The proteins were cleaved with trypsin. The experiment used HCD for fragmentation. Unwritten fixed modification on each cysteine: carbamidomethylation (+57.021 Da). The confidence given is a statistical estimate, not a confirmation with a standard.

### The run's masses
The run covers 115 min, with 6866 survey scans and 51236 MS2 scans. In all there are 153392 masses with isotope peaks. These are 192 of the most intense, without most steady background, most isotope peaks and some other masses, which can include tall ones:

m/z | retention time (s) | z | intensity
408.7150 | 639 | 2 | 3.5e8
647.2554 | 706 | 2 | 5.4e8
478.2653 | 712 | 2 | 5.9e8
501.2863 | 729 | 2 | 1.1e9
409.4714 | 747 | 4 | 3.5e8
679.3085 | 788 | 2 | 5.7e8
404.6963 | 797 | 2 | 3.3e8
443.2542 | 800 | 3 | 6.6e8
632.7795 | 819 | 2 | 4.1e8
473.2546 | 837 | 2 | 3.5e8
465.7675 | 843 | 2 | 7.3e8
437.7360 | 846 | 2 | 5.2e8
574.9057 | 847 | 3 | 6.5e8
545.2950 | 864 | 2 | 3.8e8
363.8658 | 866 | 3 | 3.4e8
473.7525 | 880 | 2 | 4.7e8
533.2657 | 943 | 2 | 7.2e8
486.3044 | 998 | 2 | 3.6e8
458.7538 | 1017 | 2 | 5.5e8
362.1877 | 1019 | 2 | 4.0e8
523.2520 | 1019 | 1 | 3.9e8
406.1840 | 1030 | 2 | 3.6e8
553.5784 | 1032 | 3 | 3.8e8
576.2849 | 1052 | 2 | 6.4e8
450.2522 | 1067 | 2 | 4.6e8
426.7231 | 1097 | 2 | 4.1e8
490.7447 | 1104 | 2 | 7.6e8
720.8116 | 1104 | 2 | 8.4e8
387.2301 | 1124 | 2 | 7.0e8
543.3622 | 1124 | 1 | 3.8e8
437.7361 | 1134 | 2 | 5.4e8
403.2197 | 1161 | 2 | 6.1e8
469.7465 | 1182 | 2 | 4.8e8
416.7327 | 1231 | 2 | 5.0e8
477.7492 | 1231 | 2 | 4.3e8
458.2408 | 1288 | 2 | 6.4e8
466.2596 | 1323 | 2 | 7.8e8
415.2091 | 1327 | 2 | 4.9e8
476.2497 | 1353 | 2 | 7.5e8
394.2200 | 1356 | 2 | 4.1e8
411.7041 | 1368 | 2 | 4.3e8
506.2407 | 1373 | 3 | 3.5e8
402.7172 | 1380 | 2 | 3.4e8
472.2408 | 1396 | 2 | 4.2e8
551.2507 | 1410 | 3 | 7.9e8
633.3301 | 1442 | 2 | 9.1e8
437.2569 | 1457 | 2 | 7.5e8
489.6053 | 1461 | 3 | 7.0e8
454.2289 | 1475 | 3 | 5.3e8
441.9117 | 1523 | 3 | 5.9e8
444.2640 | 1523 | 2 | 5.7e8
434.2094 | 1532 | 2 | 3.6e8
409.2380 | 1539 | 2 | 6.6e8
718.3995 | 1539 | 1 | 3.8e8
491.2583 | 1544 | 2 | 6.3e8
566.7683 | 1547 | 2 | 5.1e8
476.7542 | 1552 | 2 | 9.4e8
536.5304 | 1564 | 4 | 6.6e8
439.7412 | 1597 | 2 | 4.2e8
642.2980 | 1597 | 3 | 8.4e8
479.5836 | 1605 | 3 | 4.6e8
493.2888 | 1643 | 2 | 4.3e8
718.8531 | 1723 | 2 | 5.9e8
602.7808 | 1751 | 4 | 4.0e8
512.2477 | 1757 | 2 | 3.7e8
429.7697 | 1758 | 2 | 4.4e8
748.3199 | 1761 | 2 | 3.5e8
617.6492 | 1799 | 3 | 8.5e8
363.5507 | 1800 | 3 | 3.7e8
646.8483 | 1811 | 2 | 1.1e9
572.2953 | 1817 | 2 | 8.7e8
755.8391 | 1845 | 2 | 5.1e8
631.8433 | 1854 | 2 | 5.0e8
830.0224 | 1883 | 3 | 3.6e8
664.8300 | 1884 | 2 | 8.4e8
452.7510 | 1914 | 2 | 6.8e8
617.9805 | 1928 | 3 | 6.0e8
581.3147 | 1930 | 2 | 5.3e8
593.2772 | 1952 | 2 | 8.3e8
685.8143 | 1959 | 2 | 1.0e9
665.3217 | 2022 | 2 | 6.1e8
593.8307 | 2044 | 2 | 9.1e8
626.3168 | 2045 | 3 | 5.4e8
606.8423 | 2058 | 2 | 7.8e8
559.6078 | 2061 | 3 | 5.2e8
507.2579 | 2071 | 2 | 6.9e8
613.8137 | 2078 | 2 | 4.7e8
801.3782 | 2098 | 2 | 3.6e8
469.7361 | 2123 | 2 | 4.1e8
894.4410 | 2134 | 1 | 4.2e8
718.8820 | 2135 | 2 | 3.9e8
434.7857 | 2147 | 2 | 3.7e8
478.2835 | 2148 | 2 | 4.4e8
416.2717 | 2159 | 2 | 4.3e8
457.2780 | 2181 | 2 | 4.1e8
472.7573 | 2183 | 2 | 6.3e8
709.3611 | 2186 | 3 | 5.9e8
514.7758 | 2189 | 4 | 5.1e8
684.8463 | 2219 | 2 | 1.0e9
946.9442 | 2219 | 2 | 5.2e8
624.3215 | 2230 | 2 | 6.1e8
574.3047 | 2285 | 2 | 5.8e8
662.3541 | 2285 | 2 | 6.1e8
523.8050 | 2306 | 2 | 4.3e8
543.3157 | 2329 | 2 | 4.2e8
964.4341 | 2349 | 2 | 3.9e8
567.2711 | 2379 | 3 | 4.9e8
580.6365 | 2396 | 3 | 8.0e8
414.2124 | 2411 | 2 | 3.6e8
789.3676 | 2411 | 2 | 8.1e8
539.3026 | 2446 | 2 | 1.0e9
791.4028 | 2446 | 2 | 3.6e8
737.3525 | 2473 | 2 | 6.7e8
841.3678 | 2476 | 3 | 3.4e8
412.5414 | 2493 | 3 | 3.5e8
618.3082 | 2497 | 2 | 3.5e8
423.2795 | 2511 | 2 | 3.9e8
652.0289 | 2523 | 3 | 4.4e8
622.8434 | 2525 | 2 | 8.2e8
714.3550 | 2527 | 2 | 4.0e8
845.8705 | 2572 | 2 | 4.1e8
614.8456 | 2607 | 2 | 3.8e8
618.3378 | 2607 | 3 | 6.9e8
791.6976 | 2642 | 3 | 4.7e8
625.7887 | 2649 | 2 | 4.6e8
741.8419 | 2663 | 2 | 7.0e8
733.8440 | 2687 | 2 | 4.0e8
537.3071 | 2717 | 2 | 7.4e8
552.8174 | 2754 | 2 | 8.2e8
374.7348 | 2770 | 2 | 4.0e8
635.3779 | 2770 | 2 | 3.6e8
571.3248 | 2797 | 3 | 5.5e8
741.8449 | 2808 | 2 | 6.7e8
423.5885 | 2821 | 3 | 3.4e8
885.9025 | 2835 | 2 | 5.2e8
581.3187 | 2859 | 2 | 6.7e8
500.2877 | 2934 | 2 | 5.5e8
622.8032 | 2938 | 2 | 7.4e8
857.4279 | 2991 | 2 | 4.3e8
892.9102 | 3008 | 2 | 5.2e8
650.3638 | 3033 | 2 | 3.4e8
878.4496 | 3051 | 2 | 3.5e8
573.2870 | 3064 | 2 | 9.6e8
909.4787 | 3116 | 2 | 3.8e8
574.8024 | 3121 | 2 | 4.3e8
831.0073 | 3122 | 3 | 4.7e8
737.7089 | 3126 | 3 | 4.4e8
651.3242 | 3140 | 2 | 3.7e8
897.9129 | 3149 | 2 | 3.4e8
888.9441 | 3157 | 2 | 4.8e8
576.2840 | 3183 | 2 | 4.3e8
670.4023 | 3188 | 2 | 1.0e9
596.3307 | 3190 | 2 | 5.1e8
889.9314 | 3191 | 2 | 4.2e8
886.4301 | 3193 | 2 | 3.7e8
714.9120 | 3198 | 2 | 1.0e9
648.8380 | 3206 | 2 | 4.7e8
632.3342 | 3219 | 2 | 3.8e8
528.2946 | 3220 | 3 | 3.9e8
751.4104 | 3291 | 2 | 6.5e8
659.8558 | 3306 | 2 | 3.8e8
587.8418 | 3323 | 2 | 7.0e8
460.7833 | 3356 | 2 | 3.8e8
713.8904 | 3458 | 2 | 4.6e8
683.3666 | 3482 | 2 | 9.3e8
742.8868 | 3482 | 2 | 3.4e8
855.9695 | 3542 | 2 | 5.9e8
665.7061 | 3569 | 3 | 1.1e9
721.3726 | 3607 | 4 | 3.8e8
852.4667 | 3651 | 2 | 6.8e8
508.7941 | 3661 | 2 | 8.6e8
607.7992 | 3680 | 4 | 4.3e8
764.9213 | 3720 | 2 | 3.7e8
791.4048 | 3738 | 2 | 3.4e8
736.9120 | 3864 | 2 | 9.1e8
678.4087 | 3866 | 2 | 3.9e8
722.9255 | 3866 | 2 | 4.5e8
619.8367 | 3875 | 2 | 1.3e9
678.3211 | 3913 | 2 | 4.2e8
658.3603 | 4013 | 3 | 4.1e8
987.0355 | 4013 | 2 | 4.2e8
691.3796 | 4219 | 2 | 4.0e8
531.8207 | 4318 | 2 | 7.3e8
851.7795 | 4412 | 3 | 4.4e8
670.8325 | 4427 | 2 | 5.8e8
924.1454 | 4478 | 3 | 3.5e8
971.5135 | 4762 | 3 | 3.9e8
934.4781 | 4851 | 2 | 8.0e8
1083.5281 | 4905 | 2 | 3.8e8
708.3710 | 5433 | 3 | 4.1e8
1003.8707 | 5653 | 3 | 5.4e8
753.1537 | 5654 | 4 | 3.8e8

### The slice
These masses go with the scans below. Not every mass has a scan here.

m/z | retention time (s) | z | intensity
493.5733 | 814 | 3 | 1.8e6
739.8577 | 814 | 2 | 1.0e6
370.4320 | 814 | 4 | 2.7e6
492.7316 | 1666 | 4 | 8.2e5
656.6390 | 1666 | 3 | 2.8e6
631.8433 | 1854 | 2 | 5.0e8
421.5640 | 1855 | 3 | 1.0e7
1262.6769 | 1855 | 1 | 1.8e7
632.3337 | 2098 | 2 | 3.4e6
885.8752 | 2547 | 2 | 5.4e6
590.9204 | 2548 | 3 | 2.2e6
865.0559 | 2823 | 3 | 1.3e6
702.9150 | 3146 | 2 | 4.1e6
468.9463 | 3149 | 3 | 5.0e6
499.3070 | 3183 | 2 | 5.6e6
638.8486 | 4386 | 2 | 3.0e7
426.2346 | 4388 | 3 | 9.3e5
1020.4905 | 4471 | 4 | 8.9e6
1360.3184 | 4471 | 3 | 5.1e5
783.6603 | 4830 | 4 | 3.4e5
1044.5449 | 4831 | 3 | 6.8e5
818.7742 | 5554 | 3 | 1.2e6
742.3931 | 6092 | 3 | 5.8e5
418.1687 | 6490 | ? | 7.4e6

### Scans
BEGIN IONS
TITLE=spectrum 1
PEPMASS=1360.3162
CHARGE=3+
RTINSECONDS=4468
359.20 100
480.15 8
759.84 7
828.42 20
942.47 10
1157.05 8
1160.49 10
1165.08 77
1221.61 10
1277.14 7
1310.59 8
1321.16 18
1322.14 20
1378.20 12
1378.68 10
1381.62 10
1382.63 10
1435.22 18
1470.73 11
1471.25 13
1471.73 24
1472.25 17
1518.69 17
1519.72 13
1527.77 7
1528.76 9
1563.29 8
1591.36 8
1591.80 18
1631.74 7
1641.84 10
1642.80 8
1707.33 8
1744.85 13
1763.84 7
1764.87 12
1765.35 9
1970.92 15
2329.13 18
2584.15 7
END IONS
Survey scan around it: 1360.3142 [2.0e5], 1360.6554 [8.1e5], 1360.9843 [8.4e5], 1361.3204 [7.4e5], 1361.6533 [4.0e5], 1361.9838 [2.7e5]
Potential peptides:
#1 STCGFDETGALADIAQIPEGSTILLHACAHNPTGVDPSR: good, 90%
Fragment matches:
y3	359.20
y8	828.42
y9	942.47
y12	1310.59
y13	1381.62
y14	1518.69
y14++	759.84
y16	1744.85
y22	2329.13
y22++	1165.08
y23++	1221.61
y25++	1321.16
y27++	1435.22
y28++	1470.73
y32++	1641.84
y34++	1763.84
y24-NH3++	1277.14
int. CGFD	480.15
y13 isotope	1382.63

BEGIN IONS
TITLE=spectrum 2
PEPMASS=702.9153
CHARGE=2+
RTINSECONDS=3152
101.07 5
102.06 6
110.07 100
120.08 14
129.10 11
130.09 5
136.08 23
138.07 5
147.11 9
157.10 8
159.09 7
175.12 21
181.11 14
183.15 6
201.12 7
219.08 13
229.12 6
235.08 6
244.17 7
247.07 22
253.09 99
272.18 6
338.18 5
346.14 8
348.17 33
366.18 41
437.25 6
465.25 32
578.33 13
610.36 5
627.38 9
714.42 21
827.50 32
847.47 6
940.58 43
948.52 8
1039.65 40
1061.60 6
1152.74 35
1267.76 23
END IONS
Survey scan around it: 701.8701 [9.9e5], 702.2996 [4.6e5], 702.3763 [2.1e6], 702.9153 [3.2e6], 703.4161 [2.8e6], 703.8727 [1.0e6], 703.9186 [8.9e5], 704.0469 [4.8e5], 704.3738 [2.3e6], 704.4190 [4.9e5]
Potential peptides:
#1 HDIVIISPILER: firm, 99%
Fragment matches:
y1	175.12
y5	627.38
y6	714.42
y7	827.50
y8	940.58
y9	1039.65
y10	1152.74
y11	1267.76
b2	253.09
b3	366.18
b4	465.25
b5	578.33
y5-NH3	610.36
b2-H2O	235.08
b3-H2O	348.17
a3	338.18
a4	437.25
int. IS	201.12
int. DI	229.12
immonium E	102.06
immonium H	110.07

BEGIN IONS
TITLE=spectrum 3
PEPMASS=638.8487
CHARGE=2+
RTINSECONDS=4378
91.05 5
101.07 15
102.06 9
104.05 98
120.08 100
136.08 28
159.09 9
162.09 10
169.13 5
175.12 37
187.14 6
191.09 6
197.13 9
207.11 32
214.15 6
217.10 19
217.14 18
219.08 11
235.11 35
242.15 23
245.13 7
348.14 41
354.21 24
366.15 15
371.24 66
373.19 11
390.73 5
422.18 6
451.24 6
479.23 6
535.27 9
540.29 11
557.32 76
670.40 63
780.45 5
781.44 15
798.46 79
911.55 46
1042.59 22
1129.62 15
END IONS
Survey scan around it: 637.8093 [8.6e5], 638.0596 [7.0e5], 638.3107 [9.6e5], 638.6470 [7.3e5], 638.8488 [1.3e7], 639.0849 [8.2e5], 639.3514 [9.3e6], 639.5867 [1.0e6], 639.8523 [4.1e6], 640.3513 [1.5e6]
Potential peptides:
#1 FSMLQIWPVR: firm, 99%
Fragment matches:
y1	175.12
y3	371.24
y4	557.32
y5	670.40
y6	798.46
y7	911.55
y8	1042.59
y9	1129.62
b2	235.11
b3	366.15
b4	479.23
y3-NH3	354.21
y4-NH3	540.29
y6-NH3	781.44
b2-H2O	217.10
b3-H2O	348.14
a2	207.11
a4	451.24
int. PV-CO	169.13
int. SM-CO	191.09
int. PV	197.13
int. LQ-CO	214.15
int. ML-CO	217.14
int. SM	219.08
int. LQ	242.15
int. ML	245.13
int. MLQ	373.19
immonium Q	101.07
immonium M	104.05
immonium F	120.08
immonium W	159.09

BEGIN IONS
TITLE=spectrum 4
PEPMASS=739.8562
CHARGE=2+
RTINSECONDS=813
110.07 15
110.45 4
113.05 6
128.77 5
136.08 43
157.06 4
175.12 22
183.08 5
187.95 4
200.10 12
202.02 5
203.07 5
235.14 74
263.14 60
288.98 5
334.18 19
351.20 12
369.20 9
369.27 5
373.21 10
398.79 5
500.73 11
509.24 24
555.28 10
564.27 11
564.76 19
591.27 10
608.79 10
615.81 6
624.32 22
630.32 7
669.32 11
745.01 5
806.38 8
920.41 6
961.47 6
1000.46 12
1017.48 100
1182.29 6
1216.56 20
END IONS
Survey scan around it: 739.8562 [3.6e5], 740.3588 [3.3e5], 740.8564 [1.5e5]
Potential peptides:
#1 YVAQPNHNWGHR: firm, 99%
Fragment matches:
y1	175.12
y3	369.20
y4	555.28
y5	669.32
y6	806.38
y8	1017.48
y8++	509.24
y10	1216.56
y10++	608.79
b2	263.14
b3	334.18
y8-NH3	1000.46
y8-NH3++	500.73
y9-NH3++	564.76
a2	235.14
int. AQ	200.10
immonium H	110.07
immonium Y	136.08

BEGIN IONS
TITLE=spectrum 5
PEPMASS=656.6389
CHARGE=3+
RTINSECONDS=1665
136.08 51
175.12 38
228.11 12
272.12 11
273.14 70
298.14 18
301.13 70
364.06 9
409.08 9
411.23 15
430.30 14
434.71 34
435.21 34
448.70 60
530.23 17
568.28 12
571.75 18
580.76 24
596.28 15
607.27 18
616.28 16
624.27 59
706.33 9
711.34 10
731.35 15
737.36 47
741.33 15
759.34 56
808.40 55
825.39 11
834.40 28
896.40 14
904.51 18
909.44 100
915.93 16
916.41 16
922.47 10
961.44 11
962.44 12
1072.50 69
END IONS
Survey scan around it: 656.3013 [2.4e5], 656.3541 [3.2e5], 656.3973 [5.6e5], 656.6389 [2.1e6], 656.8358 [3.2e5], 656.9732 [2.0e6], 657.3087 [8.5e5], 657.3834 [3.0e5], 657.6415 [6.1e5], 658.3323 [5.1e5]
Potential peptides:
#1 HYGSLSGGHYTAIGYNDR: firm, 99%
Fragment matches:
y1	175.12
y5	624.27
y6	737.36
y7	808.40
y8	909.44
y9	1072.50
y16++	834.40
y17++	915.93
b2	301.13
b8	759.34
b9	896.40
b9++	448.70
b10++	530.23
b11++	580.76
b12++	616.28
y10-H2O++	596.28
y16-H2O++	825.39
b8-H2O	741.33
b11-H2O++	571.75
b12-H2O++	607.27
a2	273.14
a8	731.35
immonium Y	136.08

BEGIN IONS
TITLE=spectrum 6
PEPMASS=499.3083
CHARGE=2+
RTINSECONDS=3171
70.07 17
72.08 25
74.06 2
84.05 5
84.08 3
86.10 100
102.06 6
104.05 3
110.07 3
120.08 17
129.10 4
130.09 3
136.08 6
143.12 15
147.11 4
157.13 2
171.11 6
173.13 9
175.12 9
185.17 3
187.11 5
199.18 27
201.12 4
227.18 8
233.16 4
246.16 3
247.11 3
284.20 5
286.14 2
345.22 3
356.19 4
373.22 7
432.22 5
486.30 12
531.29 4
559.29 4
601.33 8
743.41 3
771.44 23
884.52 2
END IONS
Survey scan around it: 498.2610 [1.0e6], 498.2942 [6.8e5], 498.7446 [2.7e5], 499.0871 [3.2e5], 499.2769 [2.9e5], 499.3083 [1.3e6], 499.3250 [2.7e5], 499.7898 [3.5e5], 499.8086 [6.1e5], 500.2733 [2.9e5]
Potential peptides:
#1 LLGIDIPTR: firm, 99%
Fragment matches:
y1	175.12
y3	373.22
y4	486.30
y5	601.33
y7	771.44
y8	884.52
b2	227.18
b3	284.20
y3-NH3	356.19
a2	199.18
int. LG-CO	143.12
int. LG	171.11
int. GID	286.14
immonium P	70.07
immonium T	74.06
immonium L/I	86.10

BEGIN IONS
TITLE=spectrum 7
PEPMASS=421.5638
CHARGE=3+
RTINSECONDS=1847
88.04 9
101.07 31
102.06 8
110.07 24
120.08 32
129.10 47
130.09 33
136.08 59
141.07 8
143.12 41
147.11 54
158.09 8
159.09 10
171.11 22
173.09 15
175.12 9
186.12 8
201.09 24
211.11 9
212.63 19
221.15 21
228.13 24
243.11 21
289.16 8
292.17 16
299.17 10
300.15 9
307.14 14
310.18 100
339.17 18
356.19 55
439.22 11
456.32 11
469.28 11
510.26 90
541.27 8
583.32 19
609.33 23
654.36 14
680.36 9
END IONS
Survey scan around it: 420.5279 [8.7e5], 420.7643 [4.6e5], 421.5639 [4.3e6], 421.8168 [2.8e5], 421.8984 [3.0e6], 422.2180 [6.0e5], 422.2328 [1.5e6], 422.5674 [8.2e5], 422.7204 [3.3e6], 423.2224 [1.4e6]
Potential peptides:
#1 LNQINAVAEYK: firm, 99%
Fragment matches:
y1	147.11
y2	310.18
y3	439.22
y4	510.26
y5	609.33
y6	680.36
b2	228.13
b3	356.19
b4	469.28
b5	583.32
b6	654.36
y1-H2O	129.10
y1-NH3	130.09
y2-H2O	292.17
b2-NH3	211.11
b3-NH3	339.17
int. AV-CO	143.12
int. AV	171.11
int. AE-CO	173.09
int. AE	201.09
int. NQ	243.11
int. INA	299.17
int. VAE	300.15
immonium Q	101.07
immonium E	102.06
immonium Y	136.08

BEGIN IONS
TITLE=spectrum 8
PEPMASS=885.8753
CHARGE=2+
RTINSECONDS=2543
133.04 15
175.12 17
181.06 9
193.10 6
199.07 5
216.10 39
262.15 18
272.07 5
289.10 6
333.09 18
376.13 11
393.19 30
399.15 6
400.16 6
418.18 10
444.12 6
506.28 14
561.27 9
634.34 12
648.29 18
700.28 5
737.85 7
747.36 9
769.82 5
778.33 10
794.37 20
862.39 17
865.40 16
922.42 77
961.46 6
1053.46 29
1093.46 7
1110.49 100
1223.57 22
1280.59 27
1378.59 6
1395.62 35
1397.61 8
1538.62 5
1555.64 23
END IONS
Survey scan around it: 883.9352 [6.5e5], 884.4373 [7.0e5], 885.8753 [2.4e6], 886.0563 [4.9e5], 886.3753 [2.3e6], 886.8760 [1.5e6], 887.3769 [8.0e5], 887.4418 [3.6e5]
Potential peptides:
#1 SQCN(+0.98)GLGMGACQIMSR: firm, 99%
Fragment matches:
y1	175.12
y2	262.15
y3	393.19
y4	506.28
y5	634.34
y6	794.37
y7	865.40
y8	922.42
y9	1053.46
y10	1110.49
y11	1223.57
y12	1280.59
y13	1395.62
y14	1555.64
y14++	778.33
b2	216.10
b3	376.13
y10-NH3	1093.46
y13-NH3	1378.59
y14-NH3	1538.62
y14-NH3++	769.82
b2-NH3	199.07
b7-H2O	700.28
int. QC	289.10
int. CN(+0.98)G	333.09
immonium C(cam)	133.04

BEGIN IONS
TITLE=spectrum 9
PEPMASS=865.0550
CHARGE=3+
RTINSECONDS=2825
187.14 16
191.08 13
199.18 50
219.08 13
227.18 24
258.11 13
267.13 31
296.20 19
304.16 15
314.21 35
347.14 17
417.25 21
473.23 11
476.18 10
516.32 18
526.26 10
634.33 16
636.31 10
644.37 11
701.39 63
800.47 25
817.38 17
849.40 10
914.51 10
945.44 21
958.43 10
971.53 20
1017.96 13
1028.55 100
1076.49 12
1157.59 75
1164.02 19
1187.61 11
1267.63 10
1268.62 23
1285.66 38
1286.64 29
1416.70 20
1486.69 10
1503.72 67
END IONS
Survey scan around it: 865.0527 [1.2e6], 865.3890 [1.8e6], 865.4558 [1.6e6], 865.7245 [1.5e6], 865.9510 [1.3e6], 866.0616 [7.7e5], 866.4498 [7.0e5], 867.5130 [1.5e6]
Potential peptides:
#1 TISHSQYQMSTEEIDRQYETF: good, 90%
Fragment matches:
y2	267.13
y7	958.43
b5	526.26
b7	817.38
b8	945.44
b8++	473.23
b9	1076.49
b17++	1017.96
b19++	1164.02
b6-H2O	636.31
a2	187.14

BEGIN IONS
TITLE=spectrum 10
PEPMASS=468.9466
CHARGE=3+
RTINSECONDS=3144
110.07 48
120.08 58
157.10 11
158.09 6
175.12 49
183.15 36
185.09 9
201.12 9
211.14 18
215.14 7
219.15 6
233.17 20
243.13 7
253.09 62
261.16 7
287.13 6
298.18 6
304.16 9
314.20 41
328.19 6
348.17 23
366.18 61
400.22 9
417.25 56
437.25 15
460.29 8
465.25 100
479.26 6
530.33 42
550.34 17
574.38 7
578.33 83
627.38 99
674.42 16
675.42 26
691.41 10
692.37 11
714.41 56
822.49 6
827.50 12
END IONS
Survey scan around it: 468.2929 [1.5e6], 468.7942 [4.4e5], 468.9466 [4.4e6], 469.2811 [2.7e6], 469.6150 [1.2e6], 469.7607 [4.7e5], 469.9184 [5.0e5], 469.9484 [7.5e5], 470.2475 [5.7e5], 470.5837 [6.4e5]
The same neutral mass as scan 2, at another charge and at about the same time. Shared peaks include scan 2's b2, b3, b4, b5, y1, y5, y6 and y7.
Potential peptides:
#1 HDIVIISPILER: firm, 99%
Fragment matches:
y1	175.12
y2	304.16
y3	417.25
y4	530.33
y5	627.38
y5++	314.20
y6	714.41
y7	827.50
b2	253.09
b3	366.18
b4	465.25
b5	578.33
b6	691.41
y1-NH3	158.09
y2-NH3	287.13
y3-NH3	400.22
b3-H2O	348.17
a4	437.25
a5	550.34
int. SP-CO	157.10
int. PI-CO	183.15
int. SP	185.09
int. IS	201.12
int. PI	211.14
int. LE-CO	215.14
int. LE	243.13
int. ISP	298.18
int. DIV	328.19
immonium H	110.07

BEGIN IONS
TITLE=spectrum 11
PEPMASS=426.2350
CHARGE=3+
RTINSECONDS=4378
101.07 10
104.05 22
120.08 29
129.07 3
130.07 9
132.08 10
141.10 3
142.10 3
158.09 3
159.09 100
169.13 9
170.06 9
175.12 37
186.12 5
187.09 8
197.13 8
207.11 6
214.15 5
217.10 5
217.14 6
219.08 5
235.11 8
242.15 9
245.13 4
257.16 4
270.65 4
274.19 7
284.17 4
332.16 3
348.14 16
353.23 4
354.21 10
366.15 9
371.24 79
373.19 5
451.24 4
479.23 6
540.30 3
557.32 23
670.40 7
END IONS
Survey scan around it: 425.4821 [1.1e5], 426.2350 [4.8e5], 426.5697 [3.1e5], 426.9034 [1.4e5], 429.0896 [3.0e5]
Same neutral mass as scan 3, at another charge and at about the same time. Recurring here: scan 3's b2, b3, b4, y1, y3, y4 and y5.
Potential peptides:
#1 FSMLQIWPVR: firm, 99%
Fragment matches:
y1	175.12
y2	274.19
y3	371.24
y3++	186.12
y4	557.32
y5	670.40
b2	235.11
b3	366.15
b4	479.23
y1-NH3	158.09
y2-NH3	257.16
y3-H2O	353.23
y3-NH3	354.21
y4-NH3	540.30
y4-NH3++	270.65
b2-H2O	217.10
b3-H2O	348.14
a2	207.11
a4	451.24
int. PV-CO	169.13
int. PV	197.13
int. LQ-CO	214.15
int. ML-CO	217.14
int. SM	219.08
int. LQ	242.15
int. ML	245.13
int. SML	332.16
int. MLQ	373.19
immonium Q	101.07
immonium M	104.05
immonium F	120.08
immonium W	159.09

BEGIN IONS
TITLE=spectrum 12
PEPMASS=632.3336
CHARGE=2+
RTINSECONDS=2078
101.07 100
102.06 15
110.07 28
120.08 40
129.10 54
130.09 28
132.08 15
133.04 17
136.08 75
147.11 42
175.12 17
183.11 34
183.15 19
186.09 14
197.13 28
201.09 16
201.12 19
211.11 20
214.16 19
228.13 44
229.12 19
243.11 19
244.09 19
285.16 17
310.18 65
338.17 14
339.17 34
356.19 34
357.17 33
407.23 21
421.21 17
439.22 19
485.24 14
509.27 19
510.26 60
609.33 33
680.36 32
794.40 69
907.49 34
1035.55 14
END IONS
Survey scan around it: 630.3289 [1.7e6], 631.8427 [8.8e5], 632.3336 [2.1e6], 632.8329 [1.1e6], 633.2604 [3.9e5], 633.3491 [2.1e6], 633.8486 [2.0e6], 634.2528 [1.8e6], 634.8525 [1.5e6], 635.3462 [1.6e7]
Against scan 7, this peptide measures about 0.98 Da heavier. Recurring here: scan 7's y1, y2, y3, y4, y5 and y6. Shifted by that mass: that scan's b2 to 229.12, b3 to 357.17.
Potential peptides:
#1 LN(+0.98)QINAVAEYK: tentative, 60%
#2 LNQINAVAEYK with an M+1 precursor: speculative, 25%
#3 LNQ(+0.98)INAVAEYK: speculative, 15%
Fragment matches (first sequence):
y1	147.11
y2	310.18
y3	439.22
y4	510.26
y5	609.33
y6	680.36
y7	794.40
y8	907.49
y9	1035.55
b2	229.12
b3	357.17
y1-H2O	129.10
y1-NH3	130.09
y3-H2O	421.21
y9-H2O++	509.27
b2-H2O	211.11
b3-H2O	339.17
a2	201.12
int. NA	186.09
int. AE	201.09
int. IN	228.13
int. N(+0.98)Q	244.09
int. NAV	285.16
int. QIN	356.19
immonium Q	101.07
immonium E	102.06
immonium Y	136.08

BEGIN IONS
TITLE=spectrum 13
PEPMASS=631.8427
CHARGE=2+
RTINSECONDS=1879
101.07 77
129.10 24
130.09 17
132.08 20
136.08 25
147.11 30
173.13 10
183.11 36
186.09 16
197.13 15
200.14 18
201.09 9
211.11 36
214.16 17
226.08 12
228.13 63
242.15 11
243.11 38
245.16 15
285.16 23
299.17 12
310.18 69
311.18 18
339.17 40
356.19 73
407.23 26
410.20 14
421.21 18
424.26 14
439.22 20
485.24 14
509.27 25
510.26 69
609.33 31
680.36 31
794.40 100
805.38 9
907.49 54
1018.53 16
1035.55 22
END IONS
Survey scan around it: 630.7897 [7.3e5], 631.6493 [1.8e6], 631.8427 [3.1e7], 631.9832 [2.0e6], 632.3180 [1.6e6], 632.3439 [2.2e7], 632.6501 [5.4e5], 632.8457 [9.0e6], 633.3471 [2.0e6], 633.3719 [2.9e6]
The same neutral mass as scan 7, in a different charge state. The peaks in common include scan 7's b2, b3, y1, y2, y3, y4, y5 and y6.
Potential peptides:
#1 LNQINAVAEYK: firm, 99%
Fragment matches:
y1	147.11
y2	310.18
y3	439.22
y4	510.26
y5	609.33
y6	680.36
y7	794.40
y8	907.49
y9	1035.55
b2	228.13
b3	356.19
y1-H2O	129.10
y1-NH3	130.09
y3-H2O	421.21
y9-NH3	1018.53
y9-H2O++	509.27
b2-NH3	211.11
b3-NH3	339.17
a2	200.14
int. NA	186.09
int. AE	201.09
int. QI-CO	214.16
int. QI	242.15
int. NQ	243.11
int. NAV	285.16
int. INA	299.17
immonium Q	101.07
immonium Y	136.08

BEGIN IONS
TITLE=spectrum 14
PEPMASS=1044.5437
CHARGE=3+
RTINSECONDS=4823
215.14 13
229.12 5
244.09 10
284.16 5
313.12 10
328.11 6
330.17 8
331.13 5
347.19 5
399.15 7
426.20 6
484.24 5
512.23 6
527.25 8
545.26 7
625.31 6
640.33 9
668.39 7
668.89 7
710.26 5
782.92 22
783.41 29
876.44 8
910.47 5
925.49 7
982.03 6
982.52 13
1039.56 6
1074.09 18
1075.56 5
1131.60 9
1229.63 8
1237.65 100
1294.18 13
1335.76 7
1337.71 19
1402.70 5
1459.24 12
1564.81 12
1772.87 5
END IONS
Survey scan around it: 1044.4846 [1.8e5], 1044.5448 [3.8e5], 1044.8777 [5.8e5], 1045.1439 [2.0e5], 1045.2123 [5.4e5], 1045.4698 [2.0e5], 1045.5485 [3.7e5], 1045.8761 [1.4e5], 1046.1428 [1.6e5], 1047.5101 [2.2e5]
Potential peptides:
#1 TLDQSLPDDAILVADGGDFVGSAAYIVRPR: good, 90%
Fragment matches:
y12	1335.76
y12++	668.39
y15	1564.81
y15++	782.92
y18++	925.49
y19++	982.03
y21++	1074.09
y22++	1131.60
y24++	1237.65
y25++	1294.18
y26++	1337.71
y28++	1459.24
b2	215.14
b3	330.17
b5	545.26
b5-H2O	527.25
b6-H2O	640.33
int. LD	229.12
int. DQ	244.09
int. DQS-H2O	313.12
int. PDD	328.11
int. DQS	331.13
int. PDDA	399.15
int. PDDAI	512.23
y12++ isotope	668.89
y15++ isotope	783.41
y19++ isotope	982.52

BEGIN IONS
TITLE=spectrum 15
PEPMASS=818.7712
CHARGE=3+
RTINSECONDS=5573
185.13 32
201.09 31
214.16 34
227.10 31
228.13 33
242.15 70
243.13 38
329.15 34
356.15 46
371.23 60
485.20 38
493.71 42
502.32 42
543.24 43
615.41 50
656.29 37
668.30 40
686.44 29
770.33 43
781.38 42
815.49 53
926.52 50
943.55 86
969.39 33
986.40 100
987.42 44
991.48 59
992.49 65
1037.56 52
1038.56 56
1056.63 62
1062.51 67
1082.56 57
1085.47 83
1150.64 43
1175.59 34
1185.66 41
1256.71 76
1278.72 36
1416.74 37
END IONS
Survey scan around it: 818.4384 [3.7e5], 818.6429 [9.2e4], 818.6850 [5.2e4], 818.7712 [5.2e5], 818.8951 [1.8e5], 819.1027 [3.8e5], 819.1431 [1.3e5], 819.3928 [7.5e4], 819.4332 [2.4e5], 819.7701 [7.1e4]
Potential peptides:
#1 QIAVHPIFMIQIAGDLEDLAMK with an M+1 precursor: good, 85%
Fragment matches:
y9	991.48
y10	1062.51
y11	1175.59
y13	1416.74
b2	242.15
b9	1037.56
b10	1150.64
b11	1278.72
b7-H2O++	371.23
a2	214.16
y9 isotope	992.49
b9 isotope	1038.56

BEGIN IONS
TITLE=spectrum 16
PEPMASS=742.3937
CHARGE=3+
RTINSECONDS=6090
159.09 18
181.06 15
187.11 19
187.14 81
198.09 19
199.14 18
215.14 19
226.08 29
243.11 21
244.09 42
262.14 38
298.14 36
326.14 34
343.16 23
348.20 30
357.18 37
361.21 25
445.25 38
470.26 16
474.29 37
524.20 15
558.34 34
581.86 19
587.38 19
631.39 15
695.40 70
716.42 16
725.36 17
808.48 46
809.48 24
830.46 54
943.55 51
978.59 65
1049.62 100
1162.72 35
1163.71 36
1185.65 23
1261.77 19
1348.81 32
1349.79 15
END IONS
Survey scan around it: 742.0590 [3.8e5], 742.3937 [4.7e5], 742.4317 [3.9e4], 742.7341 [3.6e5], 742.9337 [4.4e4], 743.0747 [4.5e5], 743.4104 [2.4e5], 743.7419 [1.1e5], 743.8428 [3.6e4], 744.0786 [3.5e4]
Potential peptides:
#1 QDVESMWSVIAGLIHLGNVR with an M+1 precursor: firm, 99%
Fragment matches:
y4	445.25
y5	558.34
y6	695.40
y6++	348.20
y7	808.48
y9	978.59
y10	1049.62
y11	1162.72
y11++	581.86
y12	1261.77
y12++	631.39
y13	1348.81
b2	244.09
b3	343.16
b2-H2O	226.08
b3-NH3	326.14
int. SV	187.11
immonium W	159.09
y11 isotope	1163.71

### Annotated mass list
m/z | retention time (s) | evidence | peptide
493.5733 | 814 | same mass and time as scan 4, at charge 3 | YVAQPNHNWGHR
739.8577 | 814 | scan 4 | YVAQPNHNWGHR
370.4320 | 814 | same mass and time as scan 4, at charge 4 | YVAQPNHNWGHR
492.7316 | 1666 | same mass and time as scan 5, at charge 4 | HYGSLSGGHYTAIGYNDR
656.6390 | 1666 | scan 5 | HYGSLSGGHYTAIGYNDR
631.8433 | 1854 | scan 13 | LNQINAVAEYK
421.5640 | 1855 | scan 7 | LNQINAVAEYK
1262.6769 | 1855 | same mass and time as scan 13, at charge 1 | LNQINAVAEYK
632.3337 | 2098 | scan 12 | LN(+0.98)QINAVAEYK (modification uncertain)
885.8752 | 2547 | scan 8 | SQCN(+0.98)GLGMGACQIMSR
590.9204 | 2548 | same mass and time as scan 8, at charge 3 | SQCN(+0.98)GLGMGACQIMSR
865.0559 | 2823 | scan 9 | TISHSQYQMSTEEIDRQYETF
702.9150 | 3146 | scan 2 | HDIVIISPILER
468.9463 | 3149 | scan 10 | HDIVIISPILER
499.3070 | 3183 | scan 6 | LLGIDIPTR
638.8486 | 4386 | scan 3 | FSMLQIWPVR
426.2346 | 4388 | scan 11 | FSMLQIWPVR
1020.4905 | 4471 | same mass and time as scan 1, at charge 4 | STCGFDETGALADIAQIPEGSTILLHACAHNPTGVDPSR
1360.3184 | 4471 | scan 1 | STCGFDETGALADIAQIPEGSTILLHACAHNPTGVDPSR
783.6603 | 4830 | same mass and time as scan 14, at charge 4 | TLDQSLPDDAILVADGGDFVGSAAYIVRPR
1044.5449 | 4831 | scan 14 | TLDQSLPDDAILVADGGDFVGSAAYIVRPR
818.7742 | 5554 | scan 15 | QIAVHPIFMIQIAGDLEDLAMK with an M+1 precursor
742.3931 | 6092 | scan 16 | QDVESMWSVIAGLIHLGNVR with an M+1 precursor
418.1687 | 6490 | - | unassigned